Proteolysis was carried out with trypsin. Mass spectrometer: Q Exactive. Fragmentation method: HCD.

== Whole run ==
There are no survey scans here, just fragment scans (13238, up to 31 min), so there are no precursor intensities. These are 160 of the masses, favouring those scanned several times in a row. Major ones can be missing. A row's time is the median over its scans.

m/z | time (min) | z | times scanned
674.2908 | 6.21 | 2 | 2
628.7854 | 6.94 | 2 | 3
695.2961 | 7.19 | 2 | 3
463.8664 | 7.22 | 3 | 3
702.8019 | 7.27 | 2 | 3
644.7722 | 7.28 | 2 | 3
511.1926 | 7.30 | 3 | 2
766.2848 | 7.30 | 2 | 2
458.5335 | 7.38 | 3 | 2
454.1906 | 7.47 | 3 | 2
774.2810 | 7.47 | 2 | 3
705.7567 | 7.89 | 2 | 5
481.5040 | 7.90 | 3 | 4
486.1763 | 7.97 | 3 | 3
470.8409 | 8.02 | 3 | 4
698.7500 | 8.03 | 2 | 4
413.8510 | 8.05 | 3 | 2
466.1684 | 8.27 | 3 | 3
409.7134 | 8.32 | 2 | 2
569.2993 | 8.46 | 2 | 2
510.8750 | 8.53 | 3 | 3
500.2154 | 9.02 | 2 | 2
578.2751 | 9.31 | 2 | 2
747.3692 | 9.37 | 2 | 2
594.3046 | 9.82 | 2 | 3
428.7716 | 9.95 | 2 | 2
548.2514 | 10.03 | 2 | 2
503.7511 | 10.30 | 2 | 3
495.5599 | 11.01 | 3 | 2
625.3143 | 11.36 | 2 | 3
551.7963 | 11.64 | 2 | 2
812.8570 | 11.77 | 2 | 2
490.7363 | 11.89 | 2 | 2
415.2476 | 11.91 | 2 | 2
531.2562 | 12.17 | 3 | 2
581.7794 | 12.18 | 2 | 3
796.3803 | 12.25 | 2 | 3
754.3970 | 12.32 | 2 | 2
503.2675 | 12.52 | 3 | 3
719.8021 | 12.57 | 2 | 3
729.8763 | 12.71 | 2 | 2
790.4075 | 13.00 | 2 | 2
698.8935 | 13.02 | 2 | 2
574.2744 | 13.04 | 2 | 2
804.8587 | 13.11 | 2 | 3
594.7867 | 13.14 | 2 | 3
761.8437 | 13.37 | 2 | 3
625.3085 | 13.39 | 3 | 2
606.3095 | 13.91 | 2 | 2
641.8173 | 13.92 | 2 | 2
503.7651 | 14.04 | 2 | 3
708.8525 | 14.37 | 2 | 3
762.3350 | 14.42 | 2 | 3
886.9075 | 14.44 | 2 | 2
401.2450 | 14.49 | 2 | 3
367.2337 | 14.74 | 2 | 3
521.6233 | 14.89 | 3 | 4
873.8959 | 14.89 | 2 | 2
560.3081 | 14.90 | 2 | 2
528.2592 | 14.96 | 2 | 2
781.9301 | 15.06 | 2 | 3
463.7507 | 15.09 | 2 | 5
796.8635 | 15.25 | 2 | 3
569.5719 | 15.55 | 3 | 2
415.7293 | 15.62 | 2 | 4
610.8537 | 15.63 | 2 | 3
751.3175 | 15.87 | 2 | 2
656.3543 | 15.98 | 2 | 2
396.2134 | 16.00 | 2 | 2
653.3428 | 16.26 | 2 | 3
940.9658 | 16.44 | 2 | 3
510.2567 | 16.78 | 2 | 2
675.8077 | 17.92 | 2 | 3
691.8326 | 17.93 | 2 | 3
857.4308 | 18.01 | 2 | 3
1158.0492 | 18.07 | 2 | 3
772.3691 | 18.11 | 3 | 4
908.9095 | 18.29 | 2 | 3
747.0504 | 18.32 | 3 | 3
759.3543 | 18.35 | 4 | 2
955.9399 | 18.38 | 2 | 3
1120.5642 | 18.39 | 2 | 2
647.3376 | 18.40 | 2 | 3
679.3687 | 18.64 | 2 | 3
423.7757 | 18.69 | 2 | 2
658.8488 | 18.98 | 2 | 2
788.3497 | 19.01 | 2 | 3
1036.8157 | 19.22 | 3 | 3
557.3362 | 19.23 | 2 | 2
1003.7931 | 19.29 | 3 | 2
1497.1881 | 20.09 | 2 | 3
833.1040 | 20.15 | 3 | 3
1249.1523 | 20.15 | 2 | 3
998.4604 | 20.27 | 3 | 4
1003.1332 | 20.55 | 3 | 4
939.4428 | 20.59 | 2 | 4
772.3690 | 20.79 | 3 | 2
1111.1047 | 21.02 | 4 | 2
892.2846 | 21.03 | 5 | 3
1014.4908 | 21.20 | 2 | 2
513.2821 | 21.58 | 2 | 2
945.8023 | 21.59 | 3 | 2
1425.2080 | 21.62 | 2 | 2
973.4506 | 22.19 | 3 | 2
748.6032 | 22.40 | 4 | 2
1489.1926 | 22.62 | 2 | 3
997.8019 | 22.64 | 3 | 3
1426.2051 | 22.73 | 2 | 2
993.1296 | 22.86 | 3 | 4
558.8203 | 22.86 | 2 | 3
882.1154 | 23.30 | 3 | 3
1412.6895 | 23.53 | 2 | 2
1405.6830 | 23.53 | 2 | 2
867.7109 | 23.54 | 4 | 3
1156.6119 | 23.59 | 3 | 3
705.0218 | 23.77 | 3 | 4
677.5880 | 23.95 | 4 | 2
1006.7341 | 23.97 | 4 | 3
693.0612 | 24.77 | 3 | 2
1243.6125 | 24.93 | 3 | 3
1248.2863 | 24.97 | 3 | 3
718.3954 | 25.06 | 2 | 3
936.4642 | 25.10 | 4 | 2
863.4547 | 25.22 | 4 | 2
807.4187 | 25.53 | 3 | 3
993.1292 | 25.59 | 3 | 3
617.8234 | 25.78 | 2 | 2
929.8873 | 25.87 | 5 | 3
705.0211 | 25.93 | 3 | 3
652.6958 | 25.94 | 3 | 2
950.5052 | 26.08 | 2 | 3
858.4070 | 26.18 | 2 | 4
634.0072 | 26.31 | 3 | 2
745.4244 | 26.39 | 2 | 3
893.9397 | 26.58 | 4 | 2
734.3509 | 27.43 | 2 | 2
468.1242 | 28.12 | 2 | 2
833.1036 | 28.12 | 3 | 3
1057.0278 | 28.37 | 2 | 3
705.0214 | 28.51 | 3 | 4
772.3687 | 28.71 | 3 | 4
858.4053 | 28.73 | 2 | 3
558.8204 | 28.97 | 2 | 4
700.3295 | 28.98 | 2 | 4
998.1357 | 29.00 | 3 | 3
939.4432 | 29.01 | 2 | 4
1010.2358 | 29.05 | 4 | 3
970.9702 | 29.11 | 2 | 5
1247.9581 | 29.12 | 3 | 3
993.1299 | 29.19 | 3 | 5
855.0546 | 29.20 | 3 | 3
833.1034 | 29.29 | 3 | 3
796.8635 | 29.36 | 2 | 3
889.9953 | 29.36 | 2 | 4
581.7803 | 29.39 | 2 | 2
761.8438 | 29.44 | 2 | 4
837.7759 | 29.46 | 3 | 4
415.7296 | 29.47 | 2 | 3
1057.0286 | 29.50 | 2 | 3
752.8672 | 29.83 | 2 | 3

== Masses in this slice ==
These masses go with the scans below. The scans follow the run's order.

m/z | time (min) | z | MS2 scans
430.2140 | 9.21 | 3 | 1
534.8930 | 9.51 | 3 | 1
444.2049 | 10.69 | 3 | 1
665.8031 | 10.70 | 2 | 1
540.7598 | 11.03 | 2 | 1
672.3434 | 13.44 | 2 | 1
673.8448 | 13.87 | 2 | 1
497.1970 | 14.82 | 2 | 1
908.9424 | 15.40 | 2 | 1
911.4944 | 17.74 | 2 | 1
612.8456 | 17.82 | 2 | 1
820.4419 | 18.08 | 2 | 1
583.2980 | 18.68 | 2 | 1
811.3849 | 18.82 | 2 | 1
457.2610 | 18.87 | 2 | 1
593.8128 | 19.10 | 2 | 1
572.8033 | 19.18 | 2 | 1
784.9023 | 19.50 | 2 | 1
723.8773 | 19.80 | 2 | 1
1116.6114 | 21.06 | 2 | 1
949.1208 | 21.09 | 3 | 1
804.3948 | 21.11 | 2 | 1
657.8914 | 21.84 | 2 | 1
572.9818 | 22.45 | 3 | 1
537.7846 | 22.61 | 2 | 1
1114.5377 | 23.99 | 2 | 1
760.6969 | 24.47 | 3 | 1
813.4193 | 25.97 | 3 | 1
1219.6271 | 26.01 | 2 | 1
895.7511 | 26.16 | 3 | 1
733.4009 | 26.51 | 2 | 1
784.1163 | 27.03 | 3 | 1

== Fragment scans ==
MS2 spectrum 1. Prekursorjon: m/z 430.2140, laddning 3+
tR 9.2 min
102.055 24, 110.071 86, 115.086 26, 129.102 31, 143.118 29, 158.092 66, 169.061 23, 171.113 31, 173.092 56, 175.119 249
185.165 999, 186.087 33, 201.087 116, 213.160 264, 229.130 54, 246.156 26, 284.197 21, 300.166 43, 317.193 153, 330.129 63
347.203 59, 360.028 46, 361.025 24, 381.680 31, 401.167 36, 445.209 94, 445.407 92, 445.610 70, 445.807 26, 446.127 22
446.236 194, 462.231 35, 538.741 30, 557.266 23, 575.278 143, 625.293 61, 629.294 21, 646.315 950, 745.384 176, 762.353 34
Labelled peaks:
  175.119 y1
  246.156 y2
  347.203 y3
  462.231 y4
  625.293 y5
  762.353 y6
  381.680 y6²⁺
  538.741 y9²⁺
  213.160 b2
  158.092 y1-NH3
  229.130 y2-NH3
  445.209 y4-NH3
  185.165 a2
  143.118 internal-IG-CO
  171.113 internal-IG
  173.092 internal-TA
  186.087 internal-GQ
  102.055 immonium E
  110.071 immonium H
Candidate peptides: {"VIGQEHYDTAR": "99%"}

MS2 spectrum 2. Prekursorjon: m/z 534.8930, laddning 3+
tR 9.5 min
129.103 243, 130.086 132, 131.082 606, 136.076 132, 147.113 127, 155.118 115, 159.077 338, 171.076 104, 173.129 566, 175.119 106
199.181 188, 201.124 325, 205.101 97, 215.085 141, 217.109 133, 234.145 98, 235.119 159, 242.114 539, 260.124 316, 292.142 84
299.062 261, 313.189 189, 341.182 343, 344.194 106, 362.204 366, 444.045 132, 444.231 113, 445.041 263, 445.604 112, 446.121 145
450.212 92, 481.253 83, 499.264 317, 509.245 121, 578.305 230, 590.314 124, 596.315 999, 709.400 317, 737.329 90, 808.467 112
Labelled peaks:
  175.119 y1
  199.181 a2
Candidate peptides: {"IISDPC[+57.0215]DSC[+57.0215]HGEGR": "60%"}

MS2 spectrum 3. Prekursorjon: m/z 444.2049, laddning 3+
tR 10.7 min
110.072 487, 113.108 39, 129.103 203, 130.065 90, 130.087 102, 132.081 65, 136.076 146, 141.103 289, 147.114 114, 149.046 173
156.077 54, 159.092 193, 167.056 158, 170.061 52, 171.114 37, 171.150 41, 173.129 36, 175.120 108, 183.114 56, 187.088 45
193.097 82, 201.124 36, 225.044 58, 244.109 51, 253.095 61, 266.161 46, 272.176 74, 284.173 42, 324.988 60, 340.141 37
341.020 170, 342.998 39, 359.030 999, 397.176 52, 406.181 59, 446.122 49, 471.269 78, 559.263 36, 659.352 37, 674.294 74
Labelled peaks:
  147.114 y1
  284.173 y2
  559.263 y4
  674.294 y5
  406.181 y6²⁺
  129.103 y1-H2O
  130.087 y1-NH3
  266.161 y2-H2O
  397.176 y6-H2O²⁺
  272.176 a2
  110.072 immonium H
  136.076 immonium Y
  159.092 immonium W
Candidate peptides: {"LWGYHDC[+71.0371]THK": "70%"}

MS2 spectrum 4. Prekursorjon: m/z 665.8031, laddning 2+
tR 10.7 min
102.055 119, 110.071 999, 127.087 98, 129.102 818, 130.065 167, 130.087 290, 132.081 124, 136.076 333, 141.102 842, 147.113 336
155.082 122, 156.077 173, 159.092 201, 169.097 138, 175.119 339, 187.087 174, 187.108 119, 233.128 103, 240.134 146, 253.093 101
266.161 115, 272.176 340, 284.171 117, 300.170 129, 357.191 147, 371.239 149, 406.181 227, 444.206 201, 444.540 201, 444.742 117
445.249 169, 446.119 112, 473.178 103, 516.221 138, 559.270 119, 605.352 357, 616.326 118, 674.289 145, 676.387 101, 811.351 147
Labelled peaks:
  147.113 y1
  284.171 y2
  559.270 y4
  674.289 y5
  811.351 y6
  406.181 y6²⁺
  516.221 y8²⁺
  300.170 b2
  357.191 b3
  129.102 y1-H2O
  130.087 y1-NH3
  266.161 y2-H2O
  272.176 a2
  253.093 internal-HD
  473.178 internal-GYHD
  110.071 immonium H
  136.076 immonium Y
  159.092 immonium W
Candidate peptides: {"LWGYHDC[+71.0371]THK": "75%"}

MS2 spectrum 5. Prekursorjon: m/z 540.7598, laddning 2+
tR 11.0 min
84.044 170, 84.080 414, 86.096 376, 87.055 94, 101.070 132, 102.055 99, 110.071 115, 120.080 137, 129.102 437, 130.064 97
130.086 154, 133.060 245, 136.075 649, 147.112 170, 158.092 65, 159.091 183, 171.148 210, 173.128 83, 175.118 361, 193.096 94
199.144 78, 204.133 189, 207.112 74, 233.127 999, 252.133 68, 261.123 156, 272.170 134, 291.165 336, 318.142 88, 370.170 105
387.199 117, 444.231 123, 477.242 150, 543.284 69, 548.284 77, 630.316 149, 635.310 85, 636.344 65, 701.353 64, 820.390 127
Labelled peaks: none made
Candidate peptides: unassigned

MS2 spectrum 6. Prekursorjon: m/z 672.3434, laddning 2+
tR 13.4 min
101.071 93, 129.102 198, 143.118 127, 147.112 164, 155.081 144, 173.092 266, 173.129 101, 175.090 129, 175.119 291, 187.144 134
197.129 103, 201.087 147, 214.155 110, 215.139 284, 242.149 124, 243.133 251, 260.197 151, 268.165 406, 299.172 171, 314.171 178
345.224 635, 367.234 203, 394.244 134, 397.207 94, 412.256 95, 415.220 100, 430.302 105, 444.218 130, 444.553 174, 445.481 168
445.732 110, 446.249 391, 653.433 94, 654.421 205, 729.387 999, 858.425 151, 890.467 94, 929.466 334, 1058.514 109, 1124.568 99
Labelled peaks:
  175.119 y1
  345.224 y3
  729.387 y7
  858.425 y8
  929.466 y9
  1058.514 y10
  173.092 b2
  415.220 b4
  155.081 b2-H2O
  268.165 b3-H2O
  397.207 b4-H2O
  187.144 internal-TL-CO
  197.129 internal-TL-H2O
  201.087 internal-EA
  215.139 internal-TL
  243.133 internal-LE
  314.171 internal-LEA
Candidate peptides: {"ATLEAEPATDGLR": "99%"}

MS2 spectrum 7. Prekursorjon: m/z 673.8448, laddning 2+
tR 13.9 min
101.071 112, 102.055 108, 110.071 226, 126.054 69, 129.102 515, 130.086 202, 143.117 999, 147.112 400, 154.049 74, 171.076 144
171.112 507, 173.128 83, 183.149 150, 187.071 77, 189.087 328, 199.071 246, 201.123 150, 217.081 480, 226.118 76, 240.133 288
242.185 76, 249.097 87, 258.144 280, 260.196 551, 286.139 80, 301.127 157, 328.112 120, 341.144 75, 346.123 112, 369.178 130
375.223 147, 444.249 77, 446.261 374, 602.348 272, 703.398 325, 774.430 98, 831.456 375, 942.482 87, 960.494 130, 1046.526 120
Labelled peaks:
  147.112 y1
  260.196 y2
  375.223 y3
  446.261 y4
  602.348 y6
  703.398 y7
  774.430 y8
  831.456 y9
  960.494 y10
  171.112 b2
  258.144 b3
  129.102 y1-H2O
  130.086 y1-NH3
  242.185 y2-H2O
  942.482 y10-H2O
  240.133 b3-H2O
  369.178 b4-H2O
  143.117 a2
  173.128 internal-LS-CO
  187.071 internal-EG
  189.087 internal-SE-CO
  199.071 internal-SE-H2O
  201.123 internal-LS
  217.081 internal-SE
  286.139 internal-VAD
  328.112 internal-SEE-H2O
  346.123 internal-SEE
  102.055 immonium E
Candidate peptides: {"GLSEEGATGVADLK": "99%"}

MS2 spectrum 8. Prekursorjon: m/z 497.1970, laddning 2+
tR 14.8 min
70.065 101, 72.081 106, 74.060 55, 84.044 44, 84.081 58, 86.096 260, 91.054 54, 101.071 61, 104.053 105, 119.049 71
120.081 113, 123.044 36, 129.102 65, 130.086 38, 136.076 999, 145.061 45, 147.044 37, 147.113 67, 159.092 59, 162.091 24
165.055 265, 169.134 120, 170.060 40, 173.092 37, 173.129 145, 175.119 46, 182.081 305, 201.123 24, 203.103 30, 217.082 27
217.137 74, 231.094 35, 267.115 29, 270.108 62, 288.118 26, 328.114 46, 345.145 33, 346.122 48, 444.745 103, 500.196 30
Labelled peaks:
  182.081 y1
  345.145 y2
  231.094 b2
  346.122 b3
  328.114 b3-H2O
  500.196 b5-H2O
  74.060 a1
  203.103 a2
  173.092 internal-TA
  217.082 internal-DT
  270.108 internal-DTA-H2O
  288.118 internal-DTA
  84.044 immonium E-H2O
  104.053 immonium M
  136.076 immonium Y
Candidate peptides: {"TEDTAMYY": "90%"}

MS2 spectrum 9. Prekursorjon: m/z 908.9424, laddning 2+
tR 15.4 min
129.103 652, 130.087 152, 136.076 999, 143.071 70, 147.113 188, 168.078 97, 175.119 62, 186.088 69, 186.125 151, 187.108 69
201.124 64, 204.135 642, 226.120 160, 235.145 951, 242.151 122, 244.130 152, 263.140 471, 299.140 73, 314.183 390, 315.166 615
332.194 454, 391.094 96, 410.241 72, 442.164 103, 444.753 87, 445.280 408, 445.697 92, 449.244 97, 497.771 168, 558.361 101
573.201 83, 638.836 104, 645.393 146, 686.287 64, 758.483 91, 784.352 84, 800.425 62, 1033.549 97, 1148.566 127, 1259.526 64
Labelled peaks:
  147.113 y1
  204.135 y2
  332.194 y3
  445.280 y4
  558.361 y5
  645.393 y6
  758.483 y7
  1033.549 y9
  1148.566 y10
  638.836 y11²⁺
  263.140 b2
  784.352 b6
  1259.526 b10
  129.103 y1-H2O
  130.087 y1-NH3
  186.125 y2-H2O
  187.108 y2-NH3
  314.183 y3-H2O
  315.166 y3-NH3
  235.145 a2
  186.088 internal-QG
  201.124 internal-LS
  242.151 internal-IQ
  244.130 internal-DK
  391.094 internal-DC[+57.0215]D
  442.164 internal-YYD
  136.076 immonium Y
Candidate peptides: {"VYYDKDC[+57.0215]DLSIIQGK": "99%"}

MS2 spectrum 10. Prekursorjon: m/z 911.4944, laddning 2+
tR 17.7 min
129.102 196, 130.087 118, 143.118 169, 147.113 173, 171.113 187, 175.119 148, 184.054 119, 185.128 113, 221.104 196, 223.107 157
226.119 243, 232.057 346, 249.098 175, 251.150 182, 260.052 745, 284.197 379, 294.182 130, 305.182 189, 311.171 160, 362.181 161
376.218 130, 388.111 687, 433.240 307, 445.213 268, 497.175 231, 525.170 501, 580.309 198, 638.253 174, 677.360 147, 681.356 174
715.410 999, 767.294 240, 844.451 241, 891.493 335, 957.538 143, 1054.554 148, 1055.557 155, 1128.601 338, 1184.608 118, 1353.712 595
Labelled peaks:
  175.119 y1
  715.410 y7
  844.451 y8
  957.538 y9
  1128.601 y11
  1353.712 y13
  677.360 y13²⁺
  171.113 b2
  284.197 b3
  1054.554 y10-NH3
  143.118 a2
  1055.557 y10-NH3 13C
Candidate peptides: {"GILANPQGNLEPAATSLR": "90%"}

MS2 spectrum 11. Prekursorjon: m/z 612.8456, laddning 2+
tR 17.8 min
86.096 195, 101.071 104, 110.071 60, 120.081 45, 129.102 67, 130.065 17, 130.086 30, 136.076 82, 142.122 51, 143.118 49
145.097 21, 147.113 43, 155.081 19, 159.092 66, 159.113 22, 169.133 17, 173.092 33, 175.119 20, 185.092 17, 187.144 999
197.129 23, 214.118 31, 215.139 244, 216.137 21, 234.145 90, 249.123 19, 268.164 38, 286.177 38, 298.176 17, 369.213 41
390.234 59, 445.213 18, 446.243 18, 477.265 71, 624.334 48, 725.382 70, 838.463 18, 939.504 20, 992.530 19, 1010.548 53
Labelled peaks:
  147.113 y1
  234.145 y2
  390.234 y4
  477.265 y5
  624.334 y6
  725.382 y7
  838.463 y8
  939.504 y9
  1010.548 y10
  215.139 b2
  286.177 b3
  129.102 y1-H2O
  130.086 y1-NH3
  216.137 y2-H2O
  992.530 y10-H2O
  197.129 b2-H2O
  268.164 b3-H2O
  369.213 b4-H2O
  187.144 a2
  145.097 internal-AT-CO
  155.081 internal-AT-H2O
  173.092 internal-AT
  249.123 internal-TF
  86.096 immonium L/I
  120.081 immonium F
Candidate peptides: {"TIATLTFSGVSK": "99%"}

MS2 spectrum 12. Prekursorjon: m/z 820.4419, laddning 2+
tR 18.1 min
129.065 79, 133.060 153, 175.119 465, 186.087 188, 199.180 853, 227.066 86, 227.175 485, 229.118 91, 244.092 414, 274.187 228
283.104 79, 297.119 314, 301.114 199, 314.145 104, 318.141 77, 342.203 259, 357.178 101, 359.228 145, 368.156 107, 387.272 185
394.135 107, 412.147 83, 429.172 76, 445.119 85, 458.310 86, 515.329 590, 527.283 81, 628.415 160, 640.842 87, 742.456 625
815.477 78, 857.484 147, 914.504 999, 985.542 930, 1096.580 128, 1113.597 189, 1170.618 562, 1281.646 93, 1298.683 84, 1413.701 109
Labelled peaks:
  175.119 y1
  274.187 y2
  387.272 y3
  458.310 y4
  515.329 y5
  628.415 y6
  742.456 y7
  857.484 y8
  914.504 y9
  985.542 y10
  1113.597 y11
  1170.618 y12
  1298.683 y13
  1413.701 y14
  227.175 b2
  342.203 b3
  527.283 b5
  1096.580 y11-NH3
  1281.646 y13-NH3
  640.842 y13-H2O²⁺
  199.180 a2
  129.065 internal-AG
  186.087 internal-QG
  229.118 internal-LD
  244.092 internal-DQ
  301.114 internal-DQG
  314.145 internal-QGQ
  357.178 internal-LDQ
  429.172 internal-DQGQ
Candidate peptides: {"LLDQGQAGDNIGALVR": "99%"}

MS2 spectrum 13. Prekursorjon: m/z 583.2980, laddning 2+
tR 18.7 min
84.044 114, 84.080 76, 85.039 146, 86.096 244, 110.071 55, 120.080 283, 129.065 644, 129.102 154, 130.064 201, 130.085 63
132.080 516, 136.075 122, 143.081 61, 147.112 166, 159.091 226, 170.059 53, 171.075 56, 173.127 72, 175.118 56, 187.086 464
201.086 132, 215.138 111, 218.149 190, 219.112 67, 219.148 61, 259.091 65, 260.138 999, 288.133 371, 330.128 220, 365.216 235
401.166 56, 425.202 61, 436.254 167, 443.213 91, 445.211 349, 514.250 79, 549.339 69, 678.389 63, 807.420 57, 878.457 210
Labelled peaks:
  147.112 y1
  218.149 y2
  365.216 y3
  436.254 y4
  549.339 y5
  807.420 y7
  878.457 y8
  288.133 b2
  129.102 y1-H2O
  130.085 y1-NH3
  260.138 a2
  201.086 internal-AE
  219.112 internal-AF
  259.091 internal-EE
  330.128 internal-AEE
  443.213 internal-AEEI
  84.044 immonium E-H2O
  84.080 immonium K-NH3
  86.096 immonium L/I
  120.080 immonium F
  159.091 immonium W
Candidate peptides: {"TWAEEIAFAK": "99%"}

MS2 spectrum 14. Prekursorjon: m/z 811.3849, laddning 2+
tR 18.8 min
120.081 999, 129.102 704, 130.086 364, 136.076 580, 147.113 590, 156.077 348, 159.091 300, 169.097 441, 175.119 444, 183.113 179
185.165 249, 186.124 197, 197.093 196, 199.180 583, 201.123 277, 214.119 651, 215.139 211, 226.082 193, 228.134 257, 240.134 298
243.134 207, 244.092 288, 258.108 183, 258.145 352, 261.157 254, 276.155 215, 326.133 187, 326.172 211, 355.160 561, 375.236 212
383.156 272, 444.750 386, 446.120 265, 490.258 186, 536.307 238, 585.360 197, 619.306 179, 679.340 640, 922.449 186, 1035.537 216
Labelled peaks:
  147.113 y1
  276.155 y2
  536.307 y4
  922.449 y7
  1035.537 y8
  214.119 b2
  129.102 y1-H2O
  130.086 y1-NH3
  258.145 y2-H2O
  197.093 b2-NH3
  326.133 b3-NH3
  186.124 a2
  120.081 immonium F
Candidate peptides: {"VNEDELEQEFLEK": "99%"}

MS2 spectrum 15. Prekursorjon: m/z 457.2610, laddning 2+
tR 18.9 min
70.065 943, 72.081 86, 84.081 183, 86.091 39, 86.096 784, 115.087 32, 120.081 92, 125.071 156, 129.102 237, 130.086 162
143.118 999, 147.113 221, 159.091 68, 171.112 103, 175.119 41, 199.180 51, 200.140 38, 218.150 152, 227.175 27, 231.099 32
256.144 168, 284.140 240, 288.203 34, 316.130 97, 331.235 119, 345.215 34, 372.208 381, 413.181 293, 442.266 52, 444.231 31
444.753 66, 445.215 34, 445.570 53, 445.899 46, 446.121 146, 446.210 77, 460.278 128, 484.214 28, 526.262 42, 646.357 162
Labelled peaks:
  147.113 y1
  218.150 y2
  331.235 y3
  460.278 y4
  646.357 y5
  372.208 y6²⁺
  171.112 b2
  129.102 y1-H2O
  130.086 y1-NH3
  200.140 y2-H2O
  442.266 y4-H2O
  143.118 a2
  256.144 internal-PW-CO
  284.140 internal-PW
  316.130 internal-WE
  413.181 internal-PWE
  526.262 internal-LPWE
  70.065 immonium P
  84.081 immonium K-NH3
  86.096 immonium L/I
  159.091 immonium W
Candidate peptides: {"GLPWEIAK": "99%"}

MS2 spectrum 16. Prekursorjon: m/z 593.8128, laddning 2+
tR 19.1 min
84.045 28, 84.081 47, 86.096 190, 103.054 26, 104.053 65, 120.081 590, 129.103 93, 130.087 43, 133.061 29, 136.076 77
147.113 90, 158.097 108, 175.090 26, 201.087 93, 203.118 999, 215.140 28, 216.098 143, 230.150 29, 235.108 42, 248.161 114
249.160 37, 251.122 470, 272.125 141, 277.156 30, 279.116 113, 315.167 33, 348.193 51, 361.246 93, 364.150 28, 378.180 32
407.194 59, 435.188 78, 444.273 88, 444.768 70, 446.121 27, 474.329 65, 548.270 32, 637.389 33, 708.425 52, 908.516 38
Labelled peaks:
  147.113 y1
  248.161 y2
  361.246 y3
  474.329 y4
  637.389 y5
  708.425 y6
  908.516 y8
  279.116 b2
  129.103 y1-H2O
  130.087 y1-NH3
  230.150 y2-H2O
  251.122 a2
  201.087 internal-AE
  215.140 internal-LT
  235.108 internal-AY
  249.160 internal-YI-CO
  272.125 internal-AEA
  277.156 internal-YI
  348.193 internal-AYI
  364.150 internal-EAY
  435.188 internal-AEAY
  84.045 immonium E-H2O
  84.081 immonium K-NH3
  86.096 immonium L/I
  104.053 immonium M
  120.081 immonium F
  136.076 immonium Y
Candidate peptides: {"FMAEAYILTK": "99%"}

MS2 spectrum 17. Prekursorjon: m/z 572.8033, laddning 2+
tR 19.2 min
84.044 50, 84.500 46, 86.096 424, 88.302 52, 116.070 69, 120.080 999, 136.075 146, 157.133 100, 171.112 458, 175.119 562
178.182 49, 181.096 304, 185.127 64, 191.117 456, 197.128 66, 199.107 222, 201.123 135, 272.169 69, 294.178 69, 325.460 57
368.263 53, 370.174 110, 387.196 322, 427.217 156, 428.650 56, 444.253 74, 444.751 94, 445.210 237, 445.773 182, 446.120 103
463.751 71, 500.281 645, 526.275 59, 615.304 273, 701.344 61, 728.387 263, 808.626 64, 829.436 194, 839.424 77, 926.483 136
Labelled peaks:
  175.119 y1
  387.196 y3
  500.281 y4
  615.304 y5
  728.387 y6
  829.436 y7
  926.483 y8
  463.751 y8²⁺
  370.174 y3-NH3
  191.117 a2
  171.112 internal-PT-CO
  181.096 internal-PT-H2O
  199.107 internal-PT
  427.217 internal-PTID
  86.096 immonium L/I
  120.080 immonium F
Candidate peptides: {"AFPTIDIPDR": "99%"}

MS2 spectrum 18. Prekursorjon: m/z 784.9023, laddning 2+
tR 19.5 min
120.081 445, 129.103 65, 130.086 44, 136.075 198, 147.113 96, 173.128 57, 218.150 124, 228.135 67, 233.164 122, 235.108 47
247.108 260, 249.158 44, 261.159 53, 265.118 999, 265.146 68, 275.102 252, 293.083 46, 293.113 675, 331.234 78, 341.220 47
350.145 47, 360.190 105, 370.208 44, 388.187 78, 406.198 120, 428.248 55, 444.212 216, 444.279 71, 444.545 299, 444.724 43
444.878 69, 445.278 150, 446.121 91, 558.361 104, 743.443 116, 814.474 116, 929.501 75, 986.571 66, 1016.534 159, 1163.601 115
Labelled peaks:
  147.113 y1
  218.150 y2
  331.234 y3
  445.278 y4
  558.361 y5
  743.443 y7
  814.474 y8
  929.501 y9
  1016.534 y10
  1163.601 y11
  293.113 b2
  406.198 b3
  129.103 y1-H2O
  130.086 y1-NH3
  428.248 y4-NH3
  275.102 b2-H2O
  388.187 b3-H2O
  265.118 a2
  228.135 internal-LN
  233.164 internal-IF-CO
  235.108 internal-FS
  261.159 internal-IF
  341.220 internal-LNL
  370.208 internal-AGQL
  120.081 immonium F
  136.075 immonium Y
Candidate peptides: {"EYIFSDAGQLNLAK": "99%"}

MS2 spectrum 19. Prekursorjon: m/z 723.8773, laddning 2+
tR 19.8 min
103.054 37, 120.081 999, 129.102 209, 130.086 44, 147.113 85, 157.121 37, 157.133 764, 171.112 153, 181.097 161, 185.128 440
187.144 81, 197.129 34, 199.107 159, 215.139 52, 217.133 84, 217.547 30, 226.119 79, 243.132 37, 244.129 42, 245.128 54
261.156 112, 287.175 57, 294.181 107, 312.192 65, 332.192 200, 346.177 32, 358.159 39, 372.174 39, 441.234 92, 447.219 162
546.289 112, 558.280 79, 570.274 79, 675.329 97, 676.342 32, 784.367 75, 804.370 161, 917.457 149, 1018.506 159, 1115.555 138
Labelled peaks:
  147.113 y1
  261.156 y2
  447.219 y4
  546.289 y5
  675.329 y6
  804.370 y7
  917.457 y8
  1018.506 y9
  558.280 y10²⁺
  185.128 b2
  332.192 b3
  1115.555 b10
  129.102 y1-H2O
  130.086 y1-NH3
  244.129 y2-NH3
  157.133 a2
  171.112 internal-PT-CO
  181.097 internal-PT-H2O
  187.144 internal-TL-CO
  197.129 internal-TL-H2O
  199.107 internal-PT
  215.139 internal-TL
  217.133 internal-FP-CO
  243.132 internal-LE
  245.128 internal-FP
  294.181 internal-PTL-H2O
  312.192 internal-PTL
  346.177 internal-FPT
  358.159 internal-EEV
  372.174 internal-LEE
  441.234 internal-PTLE
  570.274 internal-PTLEE
  120.081 immonium F
Candidate peptides: {"AIFPTLEEVDANK": "99%"}

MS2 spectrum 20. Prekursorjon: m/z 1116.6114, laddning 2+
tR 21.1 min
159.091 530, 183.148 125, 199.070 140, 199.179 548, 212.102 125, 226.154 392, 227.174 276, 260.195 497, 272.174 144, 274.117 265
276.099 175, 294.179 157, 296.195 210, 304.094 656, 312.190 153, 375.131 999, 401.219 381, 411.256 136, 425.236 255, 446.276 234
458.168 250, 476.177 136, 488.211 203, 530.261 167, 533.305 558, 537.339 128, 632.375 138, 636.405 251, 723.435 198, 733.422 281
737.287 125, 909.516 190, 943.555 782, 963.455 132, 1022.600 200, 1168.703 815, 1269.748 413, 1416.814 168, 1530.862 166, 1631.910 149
Labelled peaks:
  260.195 y2
  446.276 y3
  533.305 y4
  632.375 y5
  733.422 y6
  943.555 y8
  1168.703 y10
  1269.748 y11
  1416.814 y12
  1530.862 y13
  1631.910 y14
  227.174 b2
  401.219 b3
  530.261 b4
  963.455 b8
  199.179 a2
  226.154 internal-PK
  274.117 internal-SW
  276.099 internal-C[+71.0371]E-CO
  294.179 internal-PIT-H2O
  304.094 internal-C[+71.0371]E
  312.190 internal-PIT
  375.131 internal-C[+71.0371]EA
  411.256 internal-PITV
  476.177 internal-C[+71.0371]EAT
  537.339 internal-PKPIT
  636.405 internal-PKPITV
  159.091 immonium W
Candidate peptides: {"LIC[+71.0371]EATNFTPKPITVSWLK": "90%"}

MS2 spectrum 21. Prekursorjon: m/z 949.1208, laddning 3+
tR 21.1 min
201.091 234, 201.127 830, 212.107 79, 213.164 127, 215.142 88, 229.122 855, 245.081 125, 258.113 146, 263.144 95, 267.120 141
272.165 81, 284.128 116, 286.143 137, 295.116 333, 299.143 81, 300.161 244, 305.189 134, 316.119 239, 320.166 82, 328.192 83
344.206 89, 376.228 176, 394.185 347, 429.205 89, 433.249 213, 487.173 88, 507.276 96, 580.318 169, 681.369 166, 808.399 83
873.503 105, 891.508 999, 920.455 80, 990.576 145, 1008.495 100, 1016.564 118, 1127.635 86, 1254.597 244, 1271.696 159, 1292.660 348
Labelled peaks:
  305.189 y3
  376.228 y4
  433.249 y5
  580.318 y6
  681.369 y7
  891.508 y9
  990.576 y10
  1127.635 y11
  1271.696 y13
  229.122 b2
  300.161 b3
  429.205 b4
  873.503 y9-H2O
  1008.495 y18-NH3²⁺
  201.127 a2
  272.165 a3
  201.091 internal-EA
  215.142 internal-LT
  245.081 internal-ED
  263.144 internal-VY
  286.143 internal-DLG
  316.119 internal-AED
  320.166 internal-GVY
  487.173 internal-YYC[+57.0215]
Candidate peptides: {"VEAEDLGVYYC[+57.0215]FQGSHVPLTFGAGTK": "90%"}

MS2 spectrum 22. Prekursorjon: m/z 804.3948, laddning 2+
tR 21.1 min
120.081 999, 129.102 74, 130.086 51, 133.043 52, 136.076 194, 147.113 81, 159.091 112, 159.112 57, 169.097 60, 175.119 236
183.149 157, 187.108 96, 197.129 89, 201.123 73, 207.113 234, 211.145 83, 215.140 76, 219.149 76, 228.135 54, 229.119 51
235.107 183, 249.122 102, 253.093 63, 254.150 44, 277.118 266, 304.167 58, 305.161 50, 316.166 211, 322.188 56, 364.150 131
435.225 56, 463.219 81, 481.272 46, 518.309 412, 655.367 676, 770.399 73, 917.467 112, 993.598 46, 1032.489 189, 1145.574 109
Labelled peaks:
  175.119 y1
  322.188 y2
  518.309 y4
  655.367 y5
  770.399 y6
  917.467 y7
  1032.489 y8
  1145.574 y9
  187.108 b2
  463.219 b4
  305.161 y2-NH3
  169.097 b2-H2O
  316.166 b3-H2O
  159.112 a2
  435.225 a4
  197.129 internal-PV
  201.123 internal-ID-CO
  207.113 internal-SF-CO
  229.119 internal-ID
  235.107 internal-SF
  249.122 internal-FE-CO
  253.093 internal-DH
  277.118 internal-FE
  364.150 internal-SFE
  120.081 immonium F
Candidate peptides: {"VSFEIDFDHPVFR": "99%"}

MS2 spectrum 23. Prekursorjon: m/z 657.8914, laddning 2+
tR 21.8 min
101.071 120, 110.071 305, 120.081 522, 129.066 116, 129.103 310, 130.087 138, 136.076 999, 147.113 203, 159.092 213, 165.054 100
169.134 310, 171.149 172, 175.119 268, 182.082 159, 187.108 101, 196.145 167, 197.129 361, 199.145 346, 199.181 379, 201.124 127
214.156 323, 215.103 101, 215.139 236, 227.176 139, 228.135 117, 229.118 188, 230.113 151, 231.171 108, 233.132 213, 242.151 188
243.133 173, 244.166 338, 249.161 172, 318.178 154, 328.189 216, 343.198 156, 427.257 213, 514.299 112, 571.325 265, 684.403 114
Labelled peaks:
  147.113 y1
  318.178 y4
  514.299 y6
  571.325 y7
  684.403 y8
  242.151 b2
  129.103 y1-H2O
  130.087 y1-NH3
  187.108 y2-NH3
  101.071 a1
  214.156 a2
  136.076 immonium Y
Candidate peptides: {"QILYLLGPVGGGK": "99%"}

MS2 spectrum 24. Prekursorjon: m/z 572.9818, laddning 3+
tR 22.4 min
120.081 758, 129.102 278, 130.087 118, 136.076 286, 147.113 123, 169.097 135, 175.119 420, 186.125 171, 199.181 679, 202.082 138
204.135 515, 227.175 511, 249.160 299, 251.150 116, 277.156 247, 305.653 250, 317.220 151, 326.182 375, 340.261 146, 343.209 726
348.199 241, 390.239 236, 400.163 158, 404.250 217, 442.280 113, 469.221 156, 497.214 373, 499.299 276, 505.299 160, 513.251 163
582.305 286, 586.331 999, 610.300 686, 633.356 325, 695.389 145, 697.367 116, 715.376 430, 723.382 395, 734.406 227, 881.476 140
Labelled peaks:
  147.113 y1
  204.135 y2
  317.220 y3
  404.250 y4
  505.299 y5
  633.356 y7
  734.406 y8
  881.476 y9
  610.300 b5
  305.653 b5²⁺
  723.382 b6
  129.102 y1-H2O
  130.087 y1-NH3
  186.125 y2-H2O
  582.305 a5
  695.389 a6
  400.163 internal-FDH
  497.214 internal-PFDH
  513.251 internal-FDHL
  120.081 immonium F
Candidate peptides: {"LPFDHLLFTGATSIGK": "99%"}

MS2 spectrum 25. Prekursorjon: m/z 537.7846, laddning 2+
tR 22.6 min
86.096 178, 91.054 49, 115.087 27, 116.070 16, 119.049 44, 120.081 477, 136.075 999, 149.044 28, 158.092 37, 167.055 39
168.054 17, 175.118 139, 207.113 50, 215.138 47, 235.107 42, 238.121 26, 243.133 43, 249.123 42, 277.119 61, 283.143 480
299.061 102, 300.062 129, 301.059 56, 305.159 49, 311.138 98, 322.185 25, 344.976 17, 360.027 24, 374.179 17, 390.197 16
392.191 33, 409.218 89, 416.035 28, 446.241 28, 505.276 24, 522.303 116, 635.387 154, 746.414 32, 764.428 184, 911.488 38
Labelled peaks:
  175.118 y1
  322.185 y2
  409.218 y3
  522.303 y4
  635.387 y5
  764.428 y6
  911.488 y7
  311.138 b2
  158.092 y1-NH3
  305.159 y2-NH3
  392.191 y3-NH3
  505.276 y4-NH3
  746.414 y6-H2O
  283.143 a2
  207.113 internal-SF-CO
  215.138 internal-EL-CO
  235.107 internal-SF
  243.133 internal-EL
  249.123 internal-FE-CO
  277.119 internal-FE
  86.096 immonium L/I
  120.081 immonium F
  136.075 immonium Y
Candidate peptides: {"YFELLSFR": "99%"}

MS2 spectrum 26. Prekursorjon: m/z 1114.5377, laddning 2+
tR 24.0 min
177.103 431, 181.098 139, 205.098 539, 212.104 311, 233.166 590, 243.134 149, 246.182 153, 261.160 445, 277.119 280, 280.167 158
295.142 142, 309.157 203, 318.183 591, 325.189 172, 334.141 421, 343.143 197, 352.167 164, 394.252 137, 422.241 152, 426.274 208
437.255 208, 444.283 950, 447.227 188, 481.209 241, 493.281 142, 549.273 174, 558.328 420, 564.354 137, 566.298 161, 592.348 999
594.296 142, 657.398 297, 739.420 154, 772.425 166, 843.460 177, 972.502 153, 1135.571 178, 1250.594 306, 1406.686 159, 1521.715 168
Labelled peaks: none made
Candidate peptides: no peptide assigned

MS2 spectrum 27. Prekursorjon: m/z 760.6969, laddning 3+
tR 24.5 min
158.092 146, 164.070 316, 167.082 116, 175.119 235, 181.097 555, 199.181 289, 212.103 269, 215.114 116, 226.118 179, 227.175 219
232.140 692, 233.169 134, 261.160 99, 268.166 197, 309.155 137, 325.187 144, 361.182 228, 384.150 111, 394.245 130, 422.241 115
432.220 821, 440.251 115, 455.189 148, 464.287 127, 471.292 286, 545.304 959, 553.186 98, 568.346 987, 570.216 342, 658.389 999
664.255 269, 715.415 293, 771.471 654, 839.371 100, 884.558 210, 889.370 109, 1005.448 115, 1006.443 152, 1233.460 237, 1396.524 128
Labelled peaks:
  175.119 y1
  232.140 y2
  361.182 y3
  181.097 y3²⁺
  432.220 y4
  545.304 y5
  658.389 y6
  771.471 y7
  884.558 y8
  889.370 b9
  1233.460 b12
  1396.524 b13
  158.092 y1-NH3
  215.114 y2-NH3
  199.181 internal-LI-CO
  212.103 internal-GPG
  227.175 internal-LI
Candidate peptides: {"TGPGDFDAQNDDYLILLAEGR": "99%"}

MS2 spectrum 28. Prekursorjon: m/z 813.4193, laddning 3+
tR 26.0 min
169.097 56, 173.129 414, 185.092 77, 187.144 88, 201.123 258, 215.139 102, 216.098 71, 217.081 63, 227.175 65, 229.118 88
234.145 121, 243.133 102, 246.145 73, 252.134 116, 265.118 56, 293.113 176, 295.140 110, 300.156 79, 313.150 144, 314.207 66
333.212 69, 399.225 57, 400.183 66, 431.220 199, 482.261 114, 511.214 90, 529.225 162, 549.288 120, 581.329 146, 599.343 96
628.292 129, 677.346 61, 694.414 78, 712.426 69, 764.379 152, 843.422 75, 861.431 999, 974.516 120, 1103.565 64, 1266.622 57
Labelled peaks:
  234.145 y2
  333.212 y3
  549.288 y5
  677.346 y6
  764.379 y7
  861.431 y8
  431.220 y8²⁺
  974.516 y9
  1103.565 y10
  1266.622 y11
  201.123 b2
  314.207 b3
  599.343 b6
  712.426 b7
  843.422 y8-H2O
  482.261 b5-H2O
  581.329 b6-H2O
  694.414 b7-H2O
  173.129 a2
  185.092 internal-PS
  215.139 internal-LE-CO
  216.098 internal-SQ
  217.081 internal-DT
  227.175 internal-IL
  229.118 internal-LD
  243.133 internal-LE
  265.118 internal-YE-CO
  293.113 internal-YE
  295.140 internal-PSQ-H2O
  300.156 internal-LEG
  313.150 internal-PSQ
  399.225 internal-LEGV
  400.183 internal-PSQS
  529.225 internal-PSQSE
  628.292 internal-PSQSEV
Candidate peptides: {"SILEGVLLDTMYEIPSQSEVSK": "99%"}

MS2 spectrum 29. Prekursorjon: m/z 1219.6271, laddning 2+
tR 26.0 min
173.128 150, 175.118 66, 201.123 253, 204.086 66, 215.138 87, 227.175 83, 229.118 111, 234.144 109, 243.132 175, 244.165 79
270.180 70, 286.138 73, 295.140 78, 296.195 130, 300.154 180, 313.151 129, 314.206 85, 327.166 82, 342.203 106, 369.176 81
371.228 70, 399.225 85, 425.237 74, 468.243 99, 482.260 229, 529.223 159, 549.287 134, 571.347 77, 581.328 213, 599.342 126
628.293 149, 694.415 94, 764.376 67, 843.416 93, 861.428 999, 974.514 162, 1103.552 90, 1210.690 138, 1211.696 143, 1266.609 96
The same neutral mass as scan 28, in a different charge state and at about the same time. The peaks in common include that scan's b6, y2, y5, y7, y8, y9, y10 and y11.
Labelled peaks:
  234.144 y2
  549.287 y5
  764.376 y7
  861.428 y8
  974.514 y9
  1103.552 y10
  1266.609 y11
  201.123 b2
  314.206 b3
  599.342 b6
  843.416 y8-H2O
  296.195 b3-H2O
  425.237 b4-H2O
  482.260 b5-H2O
  581.328 b6-H2O
  694.415 b7-H2O
  173.128 a2
  571.347 a6
  215.138 internal-LE-CO
  227.175 internal-IL
  229.118 internal-LD
  243.132 internal-LE
  270.180 internal-GVL
  286.138 internal-EGV
  295.140 internal-PSQ-H2O
  300.154 internal-LEG
  313.151 internal-PSQ
  342.203 internal-LLD
  399.225 internal-LEGV
  529.223 internal-PSQSE
  628.293 internal-PSQSEV
Candidate peptides: {"SILEGVLLDTMYEIPSQSEVSK": "90%"}

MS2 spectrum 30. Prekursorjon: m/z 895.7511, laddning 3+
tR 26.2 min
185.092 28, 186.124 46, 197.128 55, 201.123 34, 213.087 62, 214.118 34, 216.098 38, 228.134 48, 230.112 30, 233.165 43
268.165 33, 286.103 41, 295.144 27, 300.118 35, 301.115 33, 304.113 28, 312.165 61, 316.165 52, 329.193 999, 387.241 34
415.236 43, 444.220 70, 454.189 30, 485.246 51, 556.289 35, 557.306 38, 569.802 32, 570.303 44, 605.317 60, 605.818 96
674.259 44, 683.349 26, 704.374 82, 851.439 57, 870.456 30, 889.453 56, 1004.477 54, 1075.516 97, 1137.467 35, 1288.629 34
Labelled peaks:
  329.193 y3
  444.220 y4
  557.306 y5
  704.374 y6
  889.453 y8
  1004.477 y9
  1075.516 y10
  1288.629 y12
  304.113 b3
  674.259 b7
  1137.467 b11
  312.165 y3-NH3
  286.103 b3-H2O
  185.092 internal-DP-CO
  186.124 internal-NV-CO
  213.087 internal-DP
  214.118 internal-NV
  216.098 internal-SQ
  228.134 internal-IN
  295.144 internal-FF
  300.118 internal-SDP
  301.115 internal-ADN
Candidate peptides: {"TSDPDSATSQFFINVADNAFLDPGR": "90%"}

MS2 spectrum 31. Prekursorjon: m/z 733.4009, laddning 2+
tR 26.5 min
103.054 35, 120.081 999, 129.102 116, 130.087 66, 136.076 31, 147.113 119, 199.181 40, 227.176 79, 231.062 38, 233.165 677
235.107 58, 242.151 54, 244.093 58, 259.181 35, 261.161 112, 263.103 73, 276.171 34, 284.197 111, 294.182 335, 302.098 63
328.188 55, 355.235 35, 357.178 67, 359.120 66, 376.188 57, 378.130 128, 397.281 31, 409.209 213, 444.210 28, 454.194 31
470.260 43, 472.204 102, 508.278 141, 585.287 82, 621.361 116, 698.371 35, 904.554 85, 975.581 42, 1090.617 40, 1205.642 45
Labelled peaks:
  147.113 y1
  294.182 y2
  409.209 y3
  508.278 y4
  621.361 y5
  904.554 y8
  975.581 y9
  1090.617 y10
  1205.642 y11
  261.161 b2
  376.188 b3
  129.102 y1-H2O
  130.087 y1-NH3
  276.171 y2-H2O
  233.165 a2
  199.181 internal-LL-CO
  227.176 internal-LL
  231.062 internal-DD
  235.107 internal-FD-CO
  242.151 internal-AGL
  244.093 internal-DAG
  263.103 internal-FD
  284.197 internal-GLL
  302.098 internal-DDA
  328.188 internal-LVD
  355.235 internal-AGLL
  357.178 internal-DAGL
  359.120 internal-DDAG
  378.130 internal-FDD
  397.281 internal-GLLL
  120.081 immonium F
Candidate peptides: {"LFDDAGLLLVDFK": "99%"}

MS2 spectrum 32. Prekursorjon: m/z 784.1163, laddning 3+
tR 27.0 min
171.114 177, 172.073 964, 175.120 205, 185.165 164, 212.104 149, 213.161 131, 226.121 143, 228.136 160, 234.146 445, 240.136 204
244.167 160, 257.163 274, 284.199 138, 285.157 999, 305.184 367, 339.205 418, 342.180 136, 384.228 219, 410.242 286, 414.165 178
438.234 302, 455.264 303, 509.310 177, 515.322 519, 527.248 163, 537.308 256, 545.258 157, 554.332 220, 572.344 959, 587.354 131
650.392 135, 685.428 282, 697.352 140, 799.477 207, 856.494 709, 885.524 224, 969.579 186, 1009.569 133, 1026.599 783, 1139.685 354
Labelled peaks:
  234.146 y2
  305.184 y3
  515.322 y5
  572.344 y6
  685.428 y7
  799.477 y8
  856.494 y9
  969.579 y10
  1026.599 y11
  1139.685 y12
  172.073 b2
  285.157 b3
  384.228 b4
  455.264 b5
  554.332 b6
  1009.569 y11-NH3
  438.234 b5-NH3
  537.308 b6-NH3
  650.392 b7-NH3
  257.163 a3
  171.114 internal-VA
  185.165 internal-LV-CO
  213.161 internal-LV
  228.136 internal-NL
  284.199 internal-LVA
  339.205 internal-GPLA
  342.180 internal-GLGN
Candidate peptides: {"GNLVAVISDGTAILGLGNLGPLASK": "99%"}

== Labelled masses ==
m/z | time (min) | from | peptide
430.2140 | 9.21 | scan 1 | VIGQEHYDTAR
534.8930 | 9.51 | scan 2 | IISDPC[+57.0215]DSC[+57.0215]HGEGR (uncertain)
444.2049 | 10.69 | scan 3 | LWGYHDC[+71.0371]THK (uncertain)
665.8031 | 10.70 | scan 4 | LWGYHDC[+71.0371]THK (uncertain)
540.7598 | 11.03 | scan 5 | unassigned
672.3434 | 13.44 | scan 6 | ATLEAEPATDGLR
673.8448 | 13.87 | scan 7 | GLSEEGATGVADLK
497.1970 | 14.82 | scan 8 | TEDTAMYY
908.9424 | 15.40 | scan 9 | VYYDKDC[+57.0215]DLSIIQGK
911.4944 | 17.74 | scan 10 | GILANPQGNLEPAATSLR
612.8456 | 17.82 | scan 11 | TIATLTFSGVSK
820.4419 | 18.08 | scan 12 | LLDQGQAGDNIGALVR
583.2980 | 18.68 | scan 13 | TWAEEIAFAK
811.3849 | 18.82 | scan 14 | VNEDELEQEFLEK
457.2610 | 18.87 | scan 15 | GLPWEIAK
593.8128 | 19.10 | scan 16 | FMAEAYILTK
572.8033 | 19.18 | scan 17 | AFPTIDIPDR
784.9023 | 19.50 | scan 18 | EYIFSDAGQLNLAK
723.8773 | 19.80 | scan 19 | AIFPTLEEVDANK
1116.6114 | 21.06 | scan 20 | LIC[+71.0371]EATNFTPKPITVSWLK
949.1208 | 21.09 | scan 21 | VEAEDLGVYYC[+57.0215]FQGSHVPLTFGAGTK
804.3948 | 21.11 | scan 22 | VSFEIDFDHPVFR
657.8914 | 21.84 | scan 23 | QILYLLGPVGGGK
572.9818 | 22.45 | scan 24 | LPFDHLLFTGATSIGK
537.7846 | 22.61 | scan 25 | YFELLSFR
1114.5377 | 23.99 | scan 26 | unassigned
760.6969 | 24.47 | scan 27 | TGPGDFDAQNDDYLILLAEGR
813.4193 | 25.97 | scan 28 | SILEGVLLDTMYEIPSQSEVSK
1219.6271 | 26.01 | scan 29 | SILEGVLLDTMYEIPSQSEVSK
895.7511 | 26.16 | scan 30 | TSDPDSATSQFFINVADNAFLDPGR
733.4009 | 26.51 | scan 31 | LFDDAGLLLVDFK
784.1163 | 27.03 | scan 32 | GNLVAVISDGTAILGLGNLGPLASK